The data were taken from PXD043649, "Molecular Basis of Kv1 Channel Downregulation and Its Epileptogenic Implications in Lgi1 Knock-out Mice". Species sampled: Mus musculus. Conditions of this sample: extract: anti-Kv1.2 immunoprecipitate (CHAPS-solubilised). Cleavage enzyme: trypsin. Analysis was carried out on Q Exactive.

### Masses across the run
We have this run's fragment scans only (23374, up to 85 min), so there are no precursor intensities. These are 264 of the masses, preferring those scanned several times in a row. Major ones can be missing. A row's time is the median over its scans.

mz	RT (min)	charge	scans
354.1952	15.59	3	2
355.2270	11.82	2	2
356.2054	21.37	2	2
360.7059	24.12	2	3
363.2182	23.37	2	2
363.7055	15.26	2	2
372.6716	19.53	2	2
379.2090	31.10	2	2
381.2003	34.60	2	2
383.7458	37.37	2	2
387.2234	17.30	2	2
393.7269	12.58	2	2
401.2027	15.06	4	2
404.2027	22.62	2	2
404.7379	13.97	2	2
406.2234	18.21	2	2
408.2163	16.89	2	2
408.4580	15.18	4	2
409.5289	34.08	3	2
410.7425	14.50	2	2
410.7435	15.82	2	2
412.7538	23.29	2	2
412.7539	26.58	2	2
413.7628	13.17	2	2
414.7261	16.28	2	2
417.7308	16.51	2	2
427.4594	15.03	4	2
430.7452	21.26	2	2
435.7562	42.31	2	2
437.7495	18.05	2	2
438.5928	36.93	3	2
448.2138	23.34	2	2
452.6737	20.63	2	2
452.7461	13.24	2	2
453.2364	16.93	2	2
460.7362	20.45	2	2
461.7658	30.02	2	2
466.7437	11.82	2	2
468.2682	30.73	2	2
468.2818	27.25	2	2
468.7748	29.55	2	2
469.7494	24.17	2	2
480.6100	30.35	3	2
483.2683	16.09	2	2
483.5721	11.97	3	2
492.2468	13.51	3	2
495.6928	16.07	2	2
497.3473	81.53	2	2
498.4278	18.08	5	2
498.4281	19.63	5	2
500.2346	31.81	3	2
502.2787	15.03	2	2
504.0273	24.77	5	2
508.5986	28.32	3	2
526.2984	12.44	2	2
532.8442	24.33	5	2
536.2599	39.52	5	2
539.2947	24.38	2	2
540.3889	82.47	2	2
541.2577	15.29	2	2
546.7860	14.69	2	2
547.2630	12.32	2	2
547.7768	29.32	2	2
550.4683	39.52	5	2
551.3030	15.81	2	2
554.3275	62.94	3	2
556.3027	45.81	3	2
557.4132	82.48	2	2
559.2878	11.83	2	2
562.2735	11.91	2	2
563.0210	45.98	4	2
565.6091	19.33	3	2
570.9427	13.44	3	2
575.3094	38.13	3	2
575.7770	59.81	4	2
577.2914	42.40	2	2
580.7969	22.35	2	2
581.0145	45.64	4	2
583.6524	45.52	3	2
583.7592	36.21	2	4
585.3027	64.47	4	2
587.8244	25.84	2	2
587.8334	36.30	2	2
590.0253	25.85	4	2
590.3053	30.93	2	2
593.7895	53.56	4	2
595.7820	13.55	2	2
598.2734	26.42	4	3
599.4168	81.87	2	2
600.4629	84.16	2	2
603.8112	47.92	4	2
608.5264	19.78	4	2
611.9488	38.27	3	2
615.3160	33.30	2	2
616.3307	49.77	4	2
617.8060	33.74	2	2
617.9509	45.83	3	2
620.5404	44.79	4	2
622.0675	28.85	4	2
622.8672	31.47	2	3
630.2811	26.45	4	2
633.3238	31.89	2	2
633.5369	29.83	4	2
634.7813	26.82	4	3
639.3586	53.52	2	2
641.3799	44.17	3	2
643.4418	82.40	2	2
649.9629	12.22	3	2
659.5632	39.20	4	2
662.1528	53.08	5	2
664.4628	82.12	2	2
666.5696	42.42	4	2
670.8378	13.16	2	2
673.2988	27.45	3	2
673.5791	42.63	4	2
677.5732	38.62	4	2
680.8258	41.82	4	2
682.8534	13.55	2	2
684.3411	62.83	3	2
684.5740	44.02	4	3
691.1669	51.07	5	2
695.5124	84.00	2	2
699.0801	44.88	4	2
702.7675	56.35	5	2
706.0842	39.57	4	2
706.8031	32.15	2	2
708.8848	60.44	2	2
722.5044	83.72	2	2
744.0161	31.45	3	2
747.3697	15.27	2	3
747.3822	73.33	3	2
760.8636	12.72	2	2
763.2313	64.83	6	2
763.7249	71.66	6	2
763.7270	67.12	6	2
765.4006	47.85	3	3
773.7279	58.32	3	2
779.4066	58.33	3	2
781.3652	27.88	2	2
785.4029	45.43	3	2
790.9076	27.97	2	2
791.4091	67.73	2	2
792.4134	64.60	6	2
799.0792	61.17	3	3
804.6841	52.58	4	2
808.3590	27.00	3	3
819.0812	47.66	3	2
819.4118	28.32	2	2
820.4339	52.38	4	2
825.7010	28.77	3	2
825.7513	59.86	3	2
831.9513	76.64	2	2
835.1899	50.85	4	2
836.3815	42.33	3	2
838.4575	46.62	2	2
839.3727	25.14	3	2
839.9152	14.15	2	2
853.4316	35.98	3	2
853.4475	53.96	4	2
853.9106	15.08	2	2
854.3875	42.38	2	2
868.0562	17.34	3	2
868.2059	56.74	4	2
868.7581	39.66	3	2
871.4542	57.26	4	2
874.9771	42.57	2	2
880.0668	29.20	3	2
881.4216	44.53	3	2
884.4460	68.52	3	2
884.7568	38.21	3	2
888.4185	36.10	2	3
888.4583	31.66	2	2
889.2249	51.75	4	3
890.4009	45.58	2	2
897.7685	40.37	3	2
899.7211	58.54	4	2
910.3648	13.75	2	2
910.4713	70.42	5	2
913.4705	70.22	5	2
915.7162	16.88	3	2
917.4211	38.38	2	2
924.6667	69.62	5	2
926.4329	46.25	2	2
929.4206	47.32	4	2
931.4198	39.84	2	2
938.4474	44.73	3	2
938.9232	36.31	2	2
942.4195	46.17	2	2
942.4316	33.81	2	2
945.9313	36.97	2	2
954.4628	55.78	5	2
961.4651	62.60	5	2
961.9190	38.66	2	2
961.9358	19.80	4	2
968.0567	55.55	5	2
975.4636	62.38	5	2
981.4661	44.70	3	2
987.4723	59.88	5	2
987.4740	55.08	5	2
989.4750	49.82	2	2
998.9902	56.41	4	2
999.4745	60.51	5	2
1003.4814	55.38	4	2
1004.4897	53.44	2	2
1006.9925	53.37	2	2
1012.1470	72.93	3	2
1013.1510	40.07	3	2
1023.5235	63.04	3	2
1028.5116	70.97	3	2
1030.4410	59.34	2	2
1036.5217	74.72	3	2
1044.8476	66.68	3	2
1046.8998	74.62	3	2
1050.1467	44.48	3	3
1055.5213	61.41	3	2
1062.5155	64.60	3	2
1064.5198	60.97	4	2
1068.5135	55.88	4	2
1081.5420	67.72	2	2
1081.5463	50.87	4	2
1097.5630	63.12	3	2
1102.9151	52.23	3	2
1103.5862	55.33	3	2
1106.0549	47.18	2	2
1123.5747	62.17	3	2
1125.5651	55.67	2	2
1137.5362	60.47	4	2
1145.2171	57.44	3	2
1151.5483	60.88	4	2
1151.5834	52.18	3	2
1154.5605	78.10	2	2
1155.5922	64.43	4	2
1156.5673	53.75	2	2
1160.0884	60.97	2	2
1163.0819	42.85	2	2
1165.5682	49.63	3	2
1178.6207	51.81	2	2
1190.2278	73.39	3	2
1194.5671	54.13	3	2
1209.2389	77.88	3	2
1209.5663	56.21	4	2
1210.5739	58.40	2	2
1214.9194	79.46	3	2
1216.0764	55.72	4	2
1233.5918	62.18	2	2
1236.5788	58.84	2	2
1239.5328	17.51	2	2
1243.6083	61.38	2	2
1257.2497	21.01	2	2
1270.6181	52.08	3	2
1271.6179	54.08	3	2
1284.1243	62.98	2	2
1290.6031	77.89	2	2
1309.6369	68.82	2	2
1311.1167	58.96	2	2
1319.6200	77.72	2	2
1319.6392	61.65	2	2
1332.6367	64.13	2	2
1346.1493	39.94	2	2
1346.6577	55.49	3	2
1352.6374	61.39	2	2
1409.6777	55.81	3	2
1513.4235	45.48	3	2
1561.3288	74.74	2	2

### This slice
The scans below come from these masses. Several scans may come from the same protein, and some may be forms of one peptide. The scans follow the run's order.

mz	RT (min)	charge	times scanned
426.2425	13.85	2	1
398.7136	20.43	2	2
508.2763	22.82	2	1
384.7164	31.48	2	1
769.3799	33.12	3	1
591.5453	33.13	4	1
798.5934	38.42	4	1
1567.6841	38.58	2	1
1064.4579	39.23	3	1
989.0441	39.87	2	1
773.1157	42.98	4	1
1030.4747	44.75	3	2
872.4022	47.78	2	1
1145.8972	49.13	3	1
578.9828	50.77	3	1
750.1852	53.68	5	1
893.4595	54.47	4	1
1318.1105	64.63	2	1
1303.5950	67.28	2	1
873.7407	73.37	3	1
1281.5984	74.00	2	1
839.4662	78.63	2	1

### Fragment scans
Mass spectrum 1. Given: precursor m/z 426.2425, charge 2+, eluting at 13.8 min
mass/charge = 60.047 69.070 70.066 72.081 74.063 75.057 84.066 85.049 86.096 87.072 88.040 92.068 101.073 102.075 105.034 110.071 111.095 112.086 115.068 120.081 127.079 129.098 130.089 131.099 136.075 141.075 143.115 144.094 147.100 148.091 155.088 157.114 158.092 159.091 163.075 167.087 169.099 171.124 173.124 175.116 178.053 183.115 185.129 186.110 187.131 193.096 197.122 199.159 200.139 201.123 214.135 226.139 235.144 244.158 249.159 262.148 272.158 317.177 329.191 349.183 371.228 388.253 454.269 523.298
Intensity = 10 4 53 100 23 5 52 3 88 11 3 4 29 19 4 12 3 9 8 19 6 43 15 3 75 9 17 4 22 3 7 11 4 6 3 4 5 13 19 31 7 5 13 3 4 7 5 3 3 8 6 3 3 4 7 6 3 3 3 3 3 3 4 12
Assignments: no assignments
ID: unknown

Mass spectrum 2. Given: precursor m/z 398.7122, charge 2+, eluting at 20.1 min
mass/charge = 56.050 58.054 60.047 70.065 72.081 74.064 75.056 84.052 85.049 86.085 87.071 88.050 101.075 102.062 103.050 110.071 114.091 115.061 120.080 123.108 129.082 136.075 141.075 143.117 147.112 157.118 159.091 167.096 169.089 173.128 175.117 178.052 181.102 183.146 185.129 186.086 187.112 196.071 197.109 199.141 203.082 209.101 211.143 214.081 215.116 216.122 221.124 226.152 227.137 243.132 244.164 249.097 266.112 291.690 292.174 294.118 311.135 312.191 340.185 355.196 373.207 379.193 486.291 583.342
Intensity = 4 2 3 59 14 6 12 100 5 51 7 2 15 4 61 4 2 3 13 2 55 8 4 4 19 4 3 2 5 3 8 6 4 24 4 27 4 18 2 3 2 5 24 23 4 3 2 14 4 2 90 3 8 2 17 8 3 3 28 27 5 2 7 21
Assignments:
- 147.112: y1
- 244.164: y2
- 373.207: y3
- 486.291: y4
- 583.342: y5
- 292.174: y5(2+)
- 214.081: b2
- 311.135: b3
- 226.152: y2-H2O
- 227.137: y2-NH3
- 355.196: y3-H2O
- 196.071: b2-H2O
- 186.086: a2
- 340.185: internal PLE
- 70.065: imm(P)
ID: (fo)-GQPLEPK, probability 0.85

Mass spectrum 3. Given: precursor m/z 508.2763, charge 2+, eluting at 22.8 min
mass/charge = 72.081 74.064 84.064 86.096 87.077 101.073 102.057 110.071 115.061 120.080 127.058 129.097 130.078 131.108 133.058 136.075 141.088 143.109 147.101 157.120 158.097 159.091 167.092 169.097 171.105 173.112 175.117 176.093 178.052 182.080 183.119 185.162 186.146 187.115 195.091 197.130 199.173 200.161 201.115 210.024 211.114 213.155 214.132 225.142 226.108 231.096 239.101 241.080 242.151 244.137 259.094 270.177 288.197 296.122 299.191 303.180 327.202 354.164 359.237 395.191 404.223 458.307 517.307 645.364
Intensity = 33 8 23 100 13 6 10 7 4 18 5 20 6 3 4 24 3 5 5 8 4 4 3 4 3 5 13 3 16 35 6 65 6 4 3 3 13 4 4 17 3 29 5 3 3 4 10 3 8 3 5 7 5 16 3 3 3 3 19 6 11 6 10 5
Assignments:
- 175.117: y1
- 303.180: y3
- 404.223: y4
- 517.307: y5
- 645.364: y6
- 241.080: b2-NH3
- 354.164: b3-NH3
- 86.096: imm(L/I)
ID: QELQITAGR, probability 0.75

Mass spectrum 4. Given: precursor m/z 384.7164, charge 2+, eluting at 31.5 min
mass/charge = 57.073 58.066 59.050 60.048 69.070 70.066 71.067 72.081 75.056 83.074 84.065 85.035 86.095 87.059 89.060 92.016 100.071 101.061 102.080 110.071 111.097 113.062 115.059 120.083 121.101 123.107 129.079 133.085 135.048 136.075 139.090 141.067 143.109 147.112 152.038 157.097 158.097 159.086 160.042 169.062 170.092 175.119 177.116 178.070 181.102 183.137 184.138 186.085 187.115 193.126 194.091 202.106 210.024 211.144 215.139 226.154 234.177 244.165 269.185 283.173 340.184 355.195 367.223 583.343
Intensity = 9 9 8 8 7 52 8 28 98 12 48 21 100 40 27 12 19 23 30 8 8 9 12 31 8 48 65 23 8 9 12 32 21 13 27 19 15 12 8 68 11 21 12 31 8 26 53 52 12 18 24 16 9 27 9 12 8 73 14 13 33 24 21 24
Relative to scan 2, the neutral mass is about 27.99 Da lighter. Shared peaks include scan 2's y1, y2 and y5. Shifted by that mass: that scan's b2 to 186.085.
Assignments:
- 147.112: y1
- 244.165: y2
- 583.343: y5
- 186.085: b2
- 226.154: y2-H2O
- 355.195: y3-H2O
- 283.173: y5-H2O(2+)
- 169.062: b2-NH3
- 340.184: internal PLE
- 70.066: imm(P)
- 86.095: imm(L/I)
ID: GQPLEPK, probability 0.75

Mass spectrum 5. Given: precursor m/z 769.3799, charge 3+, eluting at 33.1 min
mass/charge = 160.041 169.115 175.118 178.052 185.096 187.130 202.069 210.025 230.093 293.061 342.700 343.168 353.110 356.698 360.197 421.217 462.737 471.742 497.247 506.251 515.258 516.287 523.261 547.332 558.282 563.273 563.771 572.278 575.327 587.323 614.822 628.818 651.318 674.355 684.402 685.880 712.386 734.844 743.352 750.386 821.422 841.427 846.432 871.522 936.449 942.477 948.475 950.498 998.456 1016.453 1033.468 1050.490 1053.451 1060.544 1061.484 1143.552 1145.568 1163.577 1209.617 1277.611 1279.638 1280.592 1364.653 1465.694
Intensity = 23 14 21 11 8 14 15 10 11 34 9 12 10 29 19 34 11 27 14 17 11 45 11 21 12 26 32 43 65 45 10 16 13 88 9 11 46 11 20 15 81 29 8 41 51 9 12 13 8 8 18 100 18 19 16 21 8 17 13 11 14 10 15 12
Assignments:
- 175.118: y1
- 360.197: y3
- 516.287: y5
- 587.323: y6
- 674.355: y7
- 821.422: y8
- 936.449: y9
- 1050.490: y10
- 1163.577: y11
- 1277.611: y12
- 1364.653: y13
- 1465.694: y14
- 575.327: b5
- 712.386: b6
- 356.698: b6(2+)
- 841.427: b7
- 421.217: b7(2+)
- 942.477: b8
- 471.742: b8(2+)
- 515.258: b9(2+)
- 1143.552: b10
- 572.278: b10(2+)
- 628.818: b11(2+)
- 743.352: b13(2+)
- 343.168: y3-NH3
- 1033.468: y10-NH3
- 1145.568: y11-H2O
- 462.737: b8-H2O(2+)
- 506.251: b9-H2O(2+)
- 563.273: b10-H2O(2+)
- 734.844: b13-NH3(2+)
- 547.332: a5
- 563.771: b10-H2O(2+)+i
ID: RLTGFHETSNINDFSAGVANR, probability 0.99
Protein: Glutamine synthetase (Glul, P15105)

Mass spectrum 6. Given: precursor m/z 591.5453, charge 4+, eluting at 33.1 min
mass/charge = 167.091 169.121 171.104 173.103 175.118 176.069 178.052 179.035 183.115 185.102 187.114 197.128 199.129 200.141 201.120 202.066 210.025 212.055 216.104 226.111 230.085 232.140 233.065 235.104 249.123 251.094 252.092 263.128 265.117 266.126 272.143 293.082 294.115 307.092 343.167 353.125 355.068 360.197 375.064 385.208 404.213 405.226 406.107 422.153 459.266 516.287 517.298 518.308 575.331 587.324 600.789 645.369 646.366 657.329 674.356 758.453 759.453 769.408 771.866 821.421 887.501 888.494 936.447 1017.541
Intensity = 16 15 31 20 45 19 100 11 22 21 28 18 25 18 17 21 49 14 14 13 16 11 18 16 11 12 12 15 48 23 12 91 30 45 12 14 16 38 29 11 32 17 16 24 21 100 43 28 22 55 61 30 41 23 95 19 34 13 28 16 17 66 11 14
Relative to scan 5, this peptide measures about 57.03 Da heavier. Shared peaks include scan 5's b5, y1, y3, y5, y6, y7, y8 and y9. Shifted by that mass, divided by the ion's charge: that scan's b6 to 769.408, b6(2+) to 385.208, b10(2+) to 600.789, b11(2+) to 657.329, b13(2+) to 771.866.
Assignments:
- 175.118: y1
- 360.197: y3
- 459.266: y4
- 516.287: y5
- 587.324: y6
- 674.356: y7
- 821.421: y8
- 936.447: y9
- 575.331: b5
- 769.408: b6
- 385.208: b6(2+)
- 600.789: b10(2+)
- 657.329: b11(2+)
- 771.866: b13(2+)
- 343.167: y3-NH3
ID: RLTGFH(cam)ETSNINDFSAGVANR, probability 0.85
Protein: Glutamine synthetase (Glul, P15105)

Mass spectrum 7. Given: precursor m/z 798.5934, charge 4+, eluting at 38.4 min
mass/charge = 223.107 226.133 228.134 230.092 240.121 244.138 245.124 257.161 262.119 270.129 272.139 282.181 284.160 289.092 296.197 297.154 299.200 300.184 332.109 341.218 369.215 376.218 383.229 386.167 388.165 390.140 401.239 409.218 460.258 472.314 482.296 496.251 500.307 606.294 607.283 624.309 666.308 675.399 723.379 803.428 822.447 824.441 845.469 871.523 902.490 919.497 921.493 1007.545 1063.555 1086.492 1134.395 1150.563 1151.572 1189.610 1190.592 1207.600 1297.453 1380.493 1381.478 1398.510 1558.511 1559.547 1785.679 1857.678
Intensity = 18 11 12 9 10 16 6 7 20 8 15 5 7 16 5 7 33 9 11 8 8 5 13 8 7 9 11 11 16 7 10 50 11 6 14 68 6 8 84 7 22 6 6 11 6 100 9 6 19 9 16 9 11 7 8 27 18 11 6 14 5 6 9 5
Assignments:
- 409.218: y3
- 496.251: y4
- 624.309: y5
- 723.379: y6
- 822.447: y7
- 919.497: y8
- 460.258: y8(2+)
- 1063.555: y10
- 1207.600: y12
- 332.109: b3
- 1134.395: b9
- 1297.453: b10
- 1398.510: b11
- 1785.679: b14
- 244.138: y2-H2O
- 245.124: y2-NH3
- 240.121: y4-NH3(2+)
- 606.294: y5-H2O
- 607.283: y5-NH3
- 1189.610: y12-H2O
- 1190.592: y12-NH3
- 1380.493: b11-H2O
- 1381.478: b11-NH3
- 228.134: internal QV
- 284.160: internal SPV
- 296.197: internal PVV
- 383.229: internal SPVV
- 388.165: internal C(cam)QV
ID: SDEYNSHDE(cam)YTC(cam)QVAQGSGSPVVQSFSR, probability 0.25; alternatively SDEYNSH(cam)DEYTC(cam)QVAQGSGSPVVQSFSR, probability 0.25; alternatively SDEYNSHD(cam)EYTC(cam)QVAQGSGSPVVQSFSR, probability 0.20
These differ only in where the modification sits.

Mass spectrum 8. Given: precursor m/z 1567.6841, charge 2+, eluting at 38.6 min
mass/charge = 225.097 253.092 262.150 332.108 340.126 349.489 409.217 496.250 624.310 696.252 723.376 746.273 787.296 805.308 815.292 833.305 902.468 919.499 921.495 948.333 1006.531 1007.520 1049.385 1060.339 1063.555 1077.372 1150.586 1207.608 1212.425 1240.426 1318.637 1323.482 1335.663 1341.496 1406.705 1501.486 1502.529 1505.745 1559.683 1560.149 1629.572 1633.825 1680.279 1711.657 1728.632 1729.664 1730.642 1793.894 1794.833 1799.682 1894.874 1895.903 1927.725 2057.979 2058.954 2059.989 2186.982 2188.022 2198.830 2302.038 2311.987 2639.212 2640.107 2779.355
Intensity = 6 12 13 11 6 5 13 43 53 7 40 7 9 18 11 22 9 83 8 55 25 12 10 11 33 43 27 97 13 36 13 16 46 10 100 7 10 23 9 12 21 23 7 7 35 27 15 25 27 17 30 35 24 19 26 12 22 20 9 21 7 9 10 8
Assignments:
- 262.150: y2
- 409.217: y3
- 496.250: y4
- 624.310: y5
- 723.376: y6
- 919.499: y8
- 1006.531: y9
- 1063.555: y10
- 1150.586: y11
- 1207.608: y12
- 1335.663: y13
- 1406.705: y14
- 1633.825: y16
- 2057.979: y19
- 2302.038: y21
- 332.108: b3
- 696.252: b6
- 833.305: b7
- 948.333: b8
- 1077.372: b9
- 1240.426: b10
- 1341.496: b11
- 1629.572: b13
- 1728.632: b14
- 1799.682: b15
- 1927.725: b16
- 902.468: y8-NH3
- 1318.637: y13-NH3
- 815.292: b7-H2O
- 1060.339: b9-NH3
- 1323.482: b11-H2O
- 2198.830: b20-NH3
- 805.308: a7
- 1049.385: a9
- 225.097: internal SH
- 253.092: internal HD
- 340.126: internal SHD
ID: SDEYNSHDEYTC(cam)QVAQGSGSPVVQSFSR, probability 0.99

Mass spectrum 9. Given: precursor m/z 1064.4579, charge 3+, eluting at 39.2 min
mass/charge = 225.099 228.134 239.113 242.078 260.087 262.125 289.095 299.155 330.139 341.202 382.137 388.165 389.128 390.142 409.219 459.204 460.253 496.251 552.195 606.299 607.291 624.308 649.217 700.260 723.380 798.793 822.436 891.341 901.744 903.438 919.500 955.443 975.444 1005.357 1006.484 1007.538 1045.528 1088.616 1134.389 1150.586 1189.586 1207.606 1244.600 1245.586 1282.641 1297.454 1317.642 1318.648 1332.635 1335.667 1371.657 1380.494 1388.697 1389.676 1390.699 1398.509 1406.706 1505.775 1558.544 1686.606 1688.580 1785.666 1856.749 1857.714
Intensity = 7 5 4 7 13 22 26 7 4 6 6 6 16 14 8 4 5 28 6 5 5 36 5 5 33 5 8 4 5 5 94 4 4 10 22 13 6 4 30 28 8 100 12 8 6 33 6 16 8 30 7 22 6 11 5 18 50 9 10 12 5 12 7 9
Assignments:
- 409.219: y3
- 496.251: y4
- 624.308: y5
- 723.380: y6
- 822.436: y7
- 919.500: y8
- 460.253: y8(2+)
- 1150.586: y11
- 1207.606: y12
- 1335.667: y13
- 1406.706: y14
- 1505.775: y15
- 260.087: b2
- 389.128: b3
- 552.195: b4
- 1005.357: b8
- 1134.389: b9
- 1297.454: b10
- 1398.509: b11
- 1558.544: b12
- 1686.606: b13
- 1785.666: b14
- 606.299: y5-H2O
- 607.291: y5-NH3
- 1045.528: y10-H2O
- 1189.586: y12-H2O
- 1317.642: y13-H2O
- 1318.648: y13-NH3
- 1388.697: y14-H2O
- 1389.676: y14-NH3
- 242.078: b2-H2O
- 649.217: b5-NH3
- 1380.494: b11-H2O
- 225.099: internal SH
- 228.134: internal QV
- 289.095: internal C(cam)Q
- 330.139: internal QGSG
- 382.137: internal HDE
- 388.165: internal C(cam)QV
- 390.142: internal TC(cam)Q
- 459.204: internal C(cam)QVA
ID: SD(cam)EYNSHDEYTC(cam)QVAQGSGSPVVQSFSR, probability 0.45; alternatively (cam)-SDEYNSHDEYTC(cam)QVAQGSGSPVVQSFSR, probability 0.30
These differ only in where the modification sits.

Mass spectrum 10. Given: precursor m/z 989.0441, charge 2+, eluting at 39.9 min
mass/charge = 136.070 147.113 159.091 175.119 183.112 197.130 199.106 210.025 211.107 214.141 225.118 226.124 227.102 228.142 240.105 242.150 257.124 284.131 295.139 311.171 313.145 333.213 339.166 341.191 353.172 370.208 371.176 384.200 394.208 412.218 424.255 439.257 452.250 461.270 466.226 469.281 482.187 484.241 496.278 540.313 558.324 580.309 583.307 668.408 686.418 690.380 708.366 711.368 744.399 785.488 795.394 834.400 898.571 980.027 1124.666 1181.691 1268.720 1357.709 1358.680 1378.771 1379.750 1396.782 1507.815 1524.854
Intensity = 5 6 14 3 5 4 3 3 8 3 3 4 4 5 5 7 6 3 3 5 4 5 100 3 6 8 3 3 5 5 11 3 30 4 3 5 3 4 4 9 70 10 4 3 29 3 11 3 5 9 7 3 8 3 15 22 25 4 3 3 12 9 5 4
Assignments:
- 147.113: y1
- 333.213: y3
- 461.270: y5
- 558.324: y6
- 686.418: y7
- 785.488: y8
- 898.571: y9
- 469.281: b4
- 540.313: y6-H2O
- 668.408: y7-H2O
- 211.107: b2-NH3
- 339.166: b3-NH3
- 452.250: b4-NH3
- 580.309: b5-NH3
- 708.366: b6-NH3
- 242.150: internal QL
- 257.124: internal QQ
- 370.208: internal QLQ
- 412.218: internal PGASV
ID: QVQLQQPGAELVKPGASVK, probability 0.90
Protein: Ig heavy chain V region 1-72 (Ighv1-72, P06328) (or a close relative)

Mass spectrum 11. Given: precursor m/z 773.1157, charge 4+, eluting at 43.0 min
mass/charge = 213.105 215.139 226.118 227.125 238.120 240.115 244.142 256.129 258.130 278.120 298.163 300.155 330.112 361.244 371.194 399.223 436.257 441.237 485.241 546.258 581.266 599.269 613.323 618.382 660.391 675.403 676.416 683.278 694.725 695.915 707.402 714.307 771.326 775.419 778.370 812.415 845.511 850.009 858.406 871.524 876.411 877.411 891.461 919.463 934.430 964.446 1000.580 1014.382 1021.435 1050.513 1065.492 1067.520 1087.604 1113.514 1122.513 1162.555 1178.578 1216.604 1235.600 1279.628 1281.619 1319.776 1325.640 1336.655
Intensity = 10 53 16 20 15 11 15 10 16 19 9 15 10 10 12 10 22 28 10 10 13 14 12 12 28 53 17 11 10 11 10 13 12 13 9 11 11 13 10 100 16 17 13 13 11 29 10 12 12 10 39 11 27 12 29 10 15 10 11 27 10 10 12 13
Assignments: no assignments
ID: unassigned

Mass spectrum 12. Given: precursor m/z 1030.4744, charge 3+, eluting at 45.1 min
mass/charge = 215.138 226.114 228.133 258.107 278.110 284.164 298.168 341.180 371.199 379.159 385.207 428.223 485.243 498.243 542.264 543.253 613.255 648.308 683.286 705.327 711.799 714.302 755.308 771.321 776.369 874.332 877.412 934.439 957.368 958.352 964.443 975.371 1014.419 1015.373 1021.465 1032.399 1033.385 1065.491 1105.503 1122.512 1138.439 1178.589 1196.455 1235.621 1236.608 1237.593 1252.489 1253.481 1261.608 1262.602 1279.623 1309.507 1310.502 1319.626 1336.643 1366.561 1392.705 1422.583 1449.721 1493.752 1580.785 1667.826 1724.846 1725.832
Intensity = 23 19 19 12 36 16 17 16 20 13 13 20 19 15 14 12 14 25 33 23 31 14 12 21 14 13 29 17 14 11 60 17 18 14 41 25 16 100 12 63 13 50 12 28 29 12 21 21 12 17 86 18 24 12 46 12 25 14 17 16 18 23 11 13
Assignments: no assignments
ID: not identified

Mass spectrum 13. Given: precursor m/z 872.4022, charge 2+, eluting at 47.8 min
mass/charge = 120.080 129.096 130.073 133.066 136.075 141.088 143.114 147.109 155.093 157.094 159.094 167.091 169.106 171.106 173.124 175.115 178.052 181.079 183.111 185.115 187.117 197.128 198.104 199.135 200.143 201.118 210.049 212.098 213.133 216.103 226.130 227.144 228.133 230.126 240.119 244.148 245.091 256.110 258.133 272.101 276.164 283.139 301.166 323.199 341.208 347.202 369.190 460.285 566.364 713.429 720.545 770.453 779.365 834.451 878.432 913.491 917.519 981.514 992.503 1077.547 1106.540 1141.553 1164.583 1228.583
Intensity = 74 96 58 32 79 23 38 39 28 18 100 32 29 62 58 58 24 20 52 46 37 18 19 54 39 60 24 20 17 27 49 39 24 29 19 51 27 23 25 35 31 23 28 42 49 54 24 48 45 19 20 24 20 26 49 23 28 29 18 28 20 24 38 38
Assignments:
- 276.164: y2
- 347.202: y3
- 460.285: y4
- 834.451: y7
- 981.514: y8
- 1141.553: y9
- 1228.583: y10
- 770.453: y7-CH4SO
- 917.519: y8-CH4SO
- 1077.547: y9-CH4SO
- 1164.583: y10-CH4SO
- 120.080: imm(F)
ID: LGTDESC(cam)FNM(ox)ILATR, probability 0.90
Protein: Annexin A7 (Anxa7, Q07076)

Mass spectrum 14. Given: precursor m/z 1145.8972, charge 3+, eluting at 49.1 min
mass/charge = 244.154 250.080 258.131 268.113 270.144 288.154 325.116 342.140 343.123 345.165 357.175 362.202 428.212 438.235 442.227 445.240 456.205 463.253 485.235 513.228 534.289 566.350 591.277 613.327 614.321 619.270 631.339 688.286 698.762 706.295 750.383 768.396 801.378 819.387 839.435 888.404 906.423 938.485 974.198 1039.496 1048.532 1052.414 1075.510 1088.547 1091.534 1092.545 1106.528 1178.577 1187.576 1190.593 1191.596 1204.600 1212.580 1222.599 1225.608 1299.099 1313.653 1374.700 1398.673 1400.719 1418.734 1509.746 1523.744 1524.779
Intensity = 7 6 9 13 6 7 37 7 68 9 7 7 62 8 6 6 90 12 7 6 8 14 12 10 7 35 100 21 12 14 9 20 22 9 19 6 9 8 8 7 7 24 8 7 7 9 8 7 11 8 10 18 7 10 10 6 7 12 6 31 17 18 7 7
Assignments:
- 438.235: y6(2+)
- 1091.534: y8
- 1190.593: y9
- 938.485: y16(2+)
- 1187.576: b10
- 1092.545: y8+i
- 1191.596: y9+i
ID: LPESENLQEFWANLIGGVDMVTDDDRRWK via the M+2 peak, probability 0.50; alternatively LPESENLQEFWAN(deam)LIGGVDMVTDDDRRWK via the M+1 peak, probability 0.05
The 1 Da shift has two readings: isotope or deamidation.
Protein: Fatty acid synthase (Fasn, P19096), if the peptide is right

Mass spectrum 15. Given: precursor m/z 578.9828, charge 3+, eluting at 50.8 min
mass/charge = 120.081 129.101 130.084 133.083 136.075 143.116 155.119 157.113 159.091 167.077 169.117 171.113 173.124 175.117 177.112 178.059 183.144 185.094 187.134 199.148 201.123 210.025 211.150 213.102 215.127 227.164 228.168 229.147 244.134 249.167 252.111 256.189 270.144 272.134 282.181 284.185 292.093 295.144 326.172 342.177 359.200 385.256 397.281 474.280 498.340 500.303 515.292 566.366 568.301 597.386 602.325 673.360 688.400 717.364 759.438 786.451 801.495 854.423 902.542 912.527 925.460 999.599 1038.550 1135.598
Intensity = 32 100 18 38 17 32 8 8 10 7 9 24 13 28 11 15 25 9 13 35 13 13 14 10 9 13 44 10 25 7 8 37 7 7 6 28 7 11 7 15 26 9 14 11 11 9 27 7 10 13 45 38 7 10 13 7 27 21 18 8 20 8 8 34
Assignments:
- 175.117: y1
- 359.200: y3
- 515.292: y5
- 602.325: y6
- 673.360: y7
- 786.451: y8
- 171.113: b1
- 397.281: b3
- 342.177: y3-NH3
- 717.364: y14-H2O(2+)
- 143.116: a1
- 136.075: imm(Y)
ID: (cam)-LLIYSTSNLASGVPSR, probability 0.90
Protein: Immunoglobulin kappa variable 4-80 (Igkv4-80, A0A075B5L7)

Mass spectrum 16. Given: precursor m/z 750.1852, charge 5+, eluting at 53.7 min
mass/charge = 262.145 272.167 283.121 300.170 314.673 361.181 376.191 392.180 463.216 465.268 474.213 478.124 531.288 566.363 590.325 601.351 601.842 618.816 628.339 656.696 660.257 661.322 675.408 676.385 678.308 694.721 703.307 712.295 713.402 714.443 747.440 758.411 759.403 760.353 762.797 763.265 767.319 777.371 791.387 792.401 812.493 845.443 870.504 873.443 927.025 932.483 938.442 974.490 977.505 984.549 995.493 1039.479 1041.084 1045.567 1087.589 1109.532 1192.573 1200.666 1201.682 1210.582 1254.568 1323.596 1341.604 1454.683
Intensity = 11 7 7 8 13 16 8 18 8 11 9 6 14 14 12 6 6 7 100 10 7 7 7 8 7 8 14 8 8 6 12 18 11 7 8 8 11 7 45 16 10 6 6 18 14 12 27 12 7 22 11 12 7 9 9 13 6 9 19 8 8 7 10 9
Assignments: no assignments
ID: not identified

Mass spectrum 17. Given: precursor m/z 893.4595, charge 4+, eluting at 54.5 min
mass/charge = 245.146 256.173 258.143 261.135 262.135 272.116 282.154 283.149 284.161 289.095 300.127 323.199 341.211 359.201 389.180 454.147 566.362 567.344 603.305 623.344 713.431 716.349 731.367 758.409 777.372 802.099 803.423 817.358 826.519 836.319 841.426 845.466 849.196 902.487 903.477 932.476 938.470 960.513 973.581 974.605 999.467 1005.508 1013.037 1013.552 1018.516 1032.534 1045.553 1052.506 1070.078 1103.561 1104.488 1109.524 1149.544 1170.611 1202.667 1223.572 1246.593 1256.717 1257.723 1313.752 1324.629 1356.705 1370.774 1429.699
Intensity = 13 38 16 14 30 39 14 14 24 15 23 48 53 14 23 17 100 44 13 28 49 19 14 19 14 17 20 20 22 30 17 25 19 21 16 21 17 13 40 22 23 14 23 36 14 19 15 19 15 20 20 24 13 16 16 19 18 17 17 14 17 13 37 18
Assignments:
- 566.362: y5
- 713.431: y6
- 826.519: y7
- 973.581: y8
- 1313.752: y12
- 1370.774: y13
- 256.173: b2
- 284.161: internal PSV
ID: RVESKYGPPC(cam)PPC(cam)PAPEFEGGPSVFLFPPKPK via the M+2 peak, probability 0.90
Protein: Anti-dectin-1 15E2 heavy chain (A0A097PUH2)

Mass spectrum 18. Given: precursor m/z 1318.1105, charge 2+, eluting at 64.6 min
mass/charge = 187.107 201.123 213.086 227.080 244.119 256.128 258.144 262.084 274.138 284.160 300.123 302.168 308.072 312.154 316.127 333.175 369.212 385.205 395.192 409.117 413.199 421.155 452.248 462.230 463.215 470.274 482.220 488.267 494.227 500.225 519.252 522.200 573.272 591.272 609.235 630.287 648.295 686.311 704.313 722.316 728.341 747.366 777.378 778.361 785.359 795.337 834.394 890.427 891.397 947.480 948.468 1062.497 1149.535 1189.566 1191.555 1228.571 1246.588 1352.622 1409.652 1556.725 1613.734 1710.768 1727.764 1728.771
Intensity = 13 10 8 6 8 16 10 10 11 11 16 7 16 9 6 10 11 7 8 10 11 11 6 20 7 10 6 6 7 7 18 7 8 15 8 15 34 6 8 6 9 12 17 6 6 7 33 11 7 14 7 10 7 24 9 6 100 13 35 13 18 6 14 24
Assignments:
- 333.175: y2
- 519.252: y3
- 747.366: y5
- 834.394: y6
- 947.480: y7
- 1062.497: y8
- 1149.535: y9
- 1246.588: y10
- 1409.652: y11
- 1556.725: y12
- 1613.734: y13
- 1727.764: y14
- 187.107: b2
- 274.138: b3
- 488.267: b5
- 648.295: b6
- 795.337: b7
- 1228.571: y10-H2O
- 1710.768: y14-NH3
- 256.128: b3-H2O
- 369.212: b4-H2O
- 630.287: b6-H2O
- 201.123: internal SL
- 262.084: internal TC(cam)
- 284.160: internal SLT-H2O
- 302.168: internal SLT
- 308.072: internal C(cam)M(ox)
- 316.127: internal EW
- 409.117: internal TC(cam)M(ox)
- 413.199: internal PSDI
- 421.155: internal C(cam)M(ox)I
- 522.200: internal LTC(cam)M(ox)
- 1728.771: y14+i
ID: SVSLTC(cam)M(ox)INGFYPSDISVEWE(cam)K, probability 0.50; alternatively SVSLTC(cam)M(ox)INGFYPSDISVE(cam)WEK, probability 0.15
These differ only in where the modification sits.

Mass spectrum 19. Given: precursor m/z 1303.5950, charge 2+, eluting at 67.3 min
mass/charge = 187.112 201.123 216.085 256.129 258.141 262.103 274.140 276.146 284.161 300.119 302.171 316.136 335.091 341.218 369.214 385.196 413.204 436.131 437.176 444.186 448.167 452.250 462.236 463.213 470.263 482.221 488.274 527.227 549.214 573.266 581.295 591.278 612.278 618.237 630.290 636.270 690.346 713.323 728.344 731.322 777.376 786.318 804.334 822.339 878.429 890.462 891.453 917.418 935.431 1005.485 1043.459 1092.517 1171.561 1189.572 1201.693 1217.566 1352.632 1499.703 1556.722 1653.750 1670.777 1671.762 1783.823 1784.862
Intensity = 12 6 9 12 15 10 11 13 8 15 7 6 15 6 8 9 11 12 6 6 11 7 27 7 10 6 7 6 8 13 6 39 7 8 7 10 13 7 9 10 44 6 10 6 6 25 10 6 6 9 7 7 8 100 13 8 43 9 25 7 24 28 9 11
Assignments: no assignments
ID: unidentified

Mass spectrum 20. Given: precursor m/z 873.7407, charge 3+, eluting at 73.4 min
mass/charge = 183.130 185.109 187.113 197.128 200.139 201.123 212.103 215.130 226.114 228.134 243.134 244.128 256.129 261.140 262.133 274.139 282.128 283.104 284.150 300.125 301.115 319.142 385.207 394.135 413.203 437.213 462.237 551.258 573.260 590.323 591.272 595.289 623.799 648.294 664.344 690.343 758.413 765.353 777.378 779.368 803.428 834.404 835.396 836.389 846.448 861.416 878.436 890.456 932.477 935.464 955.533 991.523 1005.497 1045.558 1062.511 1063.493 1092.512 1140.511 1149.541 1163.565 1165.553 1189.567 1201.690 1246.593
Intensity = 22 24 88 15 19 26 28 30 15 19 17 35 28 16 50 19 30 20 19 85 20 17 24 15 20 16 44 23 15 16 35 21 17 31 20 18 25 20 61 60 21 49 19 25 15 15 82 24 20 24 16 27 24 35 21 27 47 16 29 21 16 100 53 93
Assignments:
- 462.237: y3
- 591.272: y4
- 690.343: y5
- 777.378: y6
- 890.456: y7
- 1062.511: y8
- 1149.541: y9
- 1246.593: y10
- 623.799: y10(2+)
- 274.139: b3
- 648.294: b6
- 1063.493: b10
- 573.260: y4-H2O
- 437.213: y7-NH3(2+)
- 256.129: b3-H2O
- 319.142: internal NGF
ID: SVSLTC(cam)MINGFYPSD(cam)ISVEWEK, probability 0.70

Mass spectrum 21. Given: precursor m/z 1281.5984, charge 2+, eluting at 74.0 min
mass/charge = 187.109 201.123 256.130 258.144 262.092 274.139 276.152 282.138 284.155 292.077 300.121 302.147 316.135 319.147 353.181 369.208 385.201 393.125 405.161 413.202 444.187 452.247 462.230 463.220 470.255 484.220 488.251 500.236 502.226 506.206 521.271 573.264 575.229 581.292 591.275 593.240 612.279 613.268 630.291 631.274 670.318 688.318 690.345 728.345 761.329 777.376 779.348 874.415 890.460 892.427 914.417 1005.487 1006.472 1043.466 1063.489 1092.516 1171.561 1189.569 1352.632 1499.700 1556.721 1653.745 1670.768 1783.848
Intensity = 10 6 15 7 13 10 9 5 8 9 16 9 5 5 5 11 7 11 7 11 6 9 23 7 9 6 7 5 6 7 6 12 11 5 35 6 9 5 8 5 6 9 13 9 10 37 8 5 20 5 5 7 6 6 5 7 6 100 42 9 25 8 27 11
Assignments:
- 276.152: y2
- 462.230: y3
- 591.275: y4
- 690.345: y5
- 777.376: y6
- 890.460: y7
- 1005.487: y8
- 1092.516: y9
- 1189.569: y10
- 1352.632: y11
- 1499.700: y12
- 1556.721: y13
- 1670.768: y14
- 1783.848: y15
- 187.109: b2
- 274.139: b3
- 892.427: b8
- 1006.472: b9
- 1063.489: b10
- 258.144: y2-H2O
- 573.264: y4-H2O
- 1171.561: y10-H2O
- 1653.745: y14-NH3
- 256.130: b3-H2O
- 369.208: b4-H2O
- 470.255: b5-H2O
- 630.291: b6-H2O
- 761.329: b7-H2O
- 874.415: b8-H2O
- 201.123: internal SL
- 292.077: internal C(cam)M
- 393.125: internal TC(cam)M
- 405.161: internal C(cam)MI
- 413.202: internal PSDI
- 500.236: internal PSDIS
- 502.226: internal SVEW
- 506.206: internal LTC(cam)M
ID: SVSLTC(cam)MINGFYPSDISVEWEK, probability 0.99

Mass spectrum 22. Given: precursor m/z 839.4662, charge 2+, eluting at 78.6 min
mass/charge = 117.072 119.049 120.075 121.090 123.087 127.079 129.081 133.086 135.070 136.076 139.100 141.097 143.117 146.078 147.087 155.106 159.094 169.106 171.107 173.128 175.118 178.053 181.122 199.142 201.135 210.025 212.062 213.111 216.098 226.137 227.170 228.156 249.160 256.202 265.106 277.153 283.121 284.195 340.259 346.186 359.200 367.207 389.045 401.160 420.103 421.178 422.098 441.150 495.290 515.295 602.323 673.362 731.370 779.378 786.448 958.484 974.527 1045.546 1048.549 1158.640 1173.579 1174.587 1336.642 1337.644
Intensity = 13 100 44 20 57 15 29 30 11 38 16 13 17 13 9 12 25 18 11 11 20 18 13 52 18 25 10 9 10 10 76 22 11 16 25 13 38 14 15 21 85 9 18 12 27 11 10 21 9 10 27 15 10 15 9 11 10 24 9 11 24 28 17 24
Against scan 15, this peptide measures about 57.01 Da lighter. Shared peaks include that scan's y1, y3, y5, y6, y7 and y8.
Assignments:
- 175.118: y1
- 359.200: y3
- 515.295: y5
- 602.323: y6
- 673.362: y7
- 786.448: y8
- 340.259: b3
- 136.076: imm(Y)
ID: LLIYSTSNLASGVPSR, probability 0.90
Protein: Immunoglobulin kappa variable 4-80 (Igkv4-80, A0A075B5L7)

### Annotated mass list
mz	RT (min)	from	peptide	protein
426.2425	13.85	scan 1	unknown	-
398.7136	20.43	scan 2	(fo)-GQPLEPK	-
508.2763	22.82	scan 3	QELQITAGR (uncertain)	-
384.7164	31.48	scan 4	GQPLEPK (uncertain)	-
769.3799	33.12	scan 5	RLTGFHETSNINDFSAGVANR	Glul
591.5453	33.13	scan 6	RLTGFH(cam)ETSNINDFSAGVANR	Glul
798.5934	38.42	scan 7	SDEYNSHDE(cam)YTC(cam)QVAQGSGSPVVQSFSR (only a guess)	-
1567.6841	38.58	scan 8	SDEYNSHDEYTC(cam)QVAQGSGSPVVQSFSR	-
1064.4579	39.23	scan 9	SD(cam)EYNSHDEYTC(cam)QVAQGSGSPVVQSFSR (only a guess)	-
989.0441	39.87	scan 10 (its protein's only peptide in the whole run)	QVQLQQPGAELVKPGASVK	Ighv1-72 (or a close relative) (rests on one peptide)
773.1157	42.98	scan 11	unknown	-
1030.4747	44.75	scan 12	unknown	-
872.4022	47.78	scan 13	LGTDESC(cam)FNM(ox)ILATR	Anxa7
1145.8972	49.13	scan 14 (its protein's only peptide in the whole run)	LPESENLQEFWANLIGGVDMVTDDDRRWK via the M+2 peak (uncertain)	Fasn, if the peptide is right (rests on one peptide)
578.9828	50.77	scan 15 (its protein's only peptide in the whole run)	(cam)-LLIYSTSNLASGVPSR	Igkv4-80 (rests on one peptide)
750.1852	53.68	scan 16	unknown	-
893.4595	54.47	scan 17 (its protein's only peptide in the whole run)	RVESKYGPPC(cam)PPC(cam)PAPEFEGGPSVFLFPPKPK via the M+2 peak	Anti-dectin-1 15E2 heavy chain (A0A097PUH2) (rests on one peptide)
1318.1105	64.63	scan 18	SVSLTC(cam)M(ox)INGFYPSDISVEWE(cam)K (uncertain)	-
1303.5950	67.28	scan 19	unknown	-
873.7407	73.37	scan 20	SVSLTC(cam)MINGFYPSD(cam)ISVEWEK (uncertain)	-
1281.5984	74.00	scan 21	SVSLTC(cam)MINGFYPSDISVEWEK	-
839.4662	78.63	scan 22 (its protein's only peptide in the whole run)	LLIYSTSNLASGVPSR	Igkv4-80 (rests on one peptide)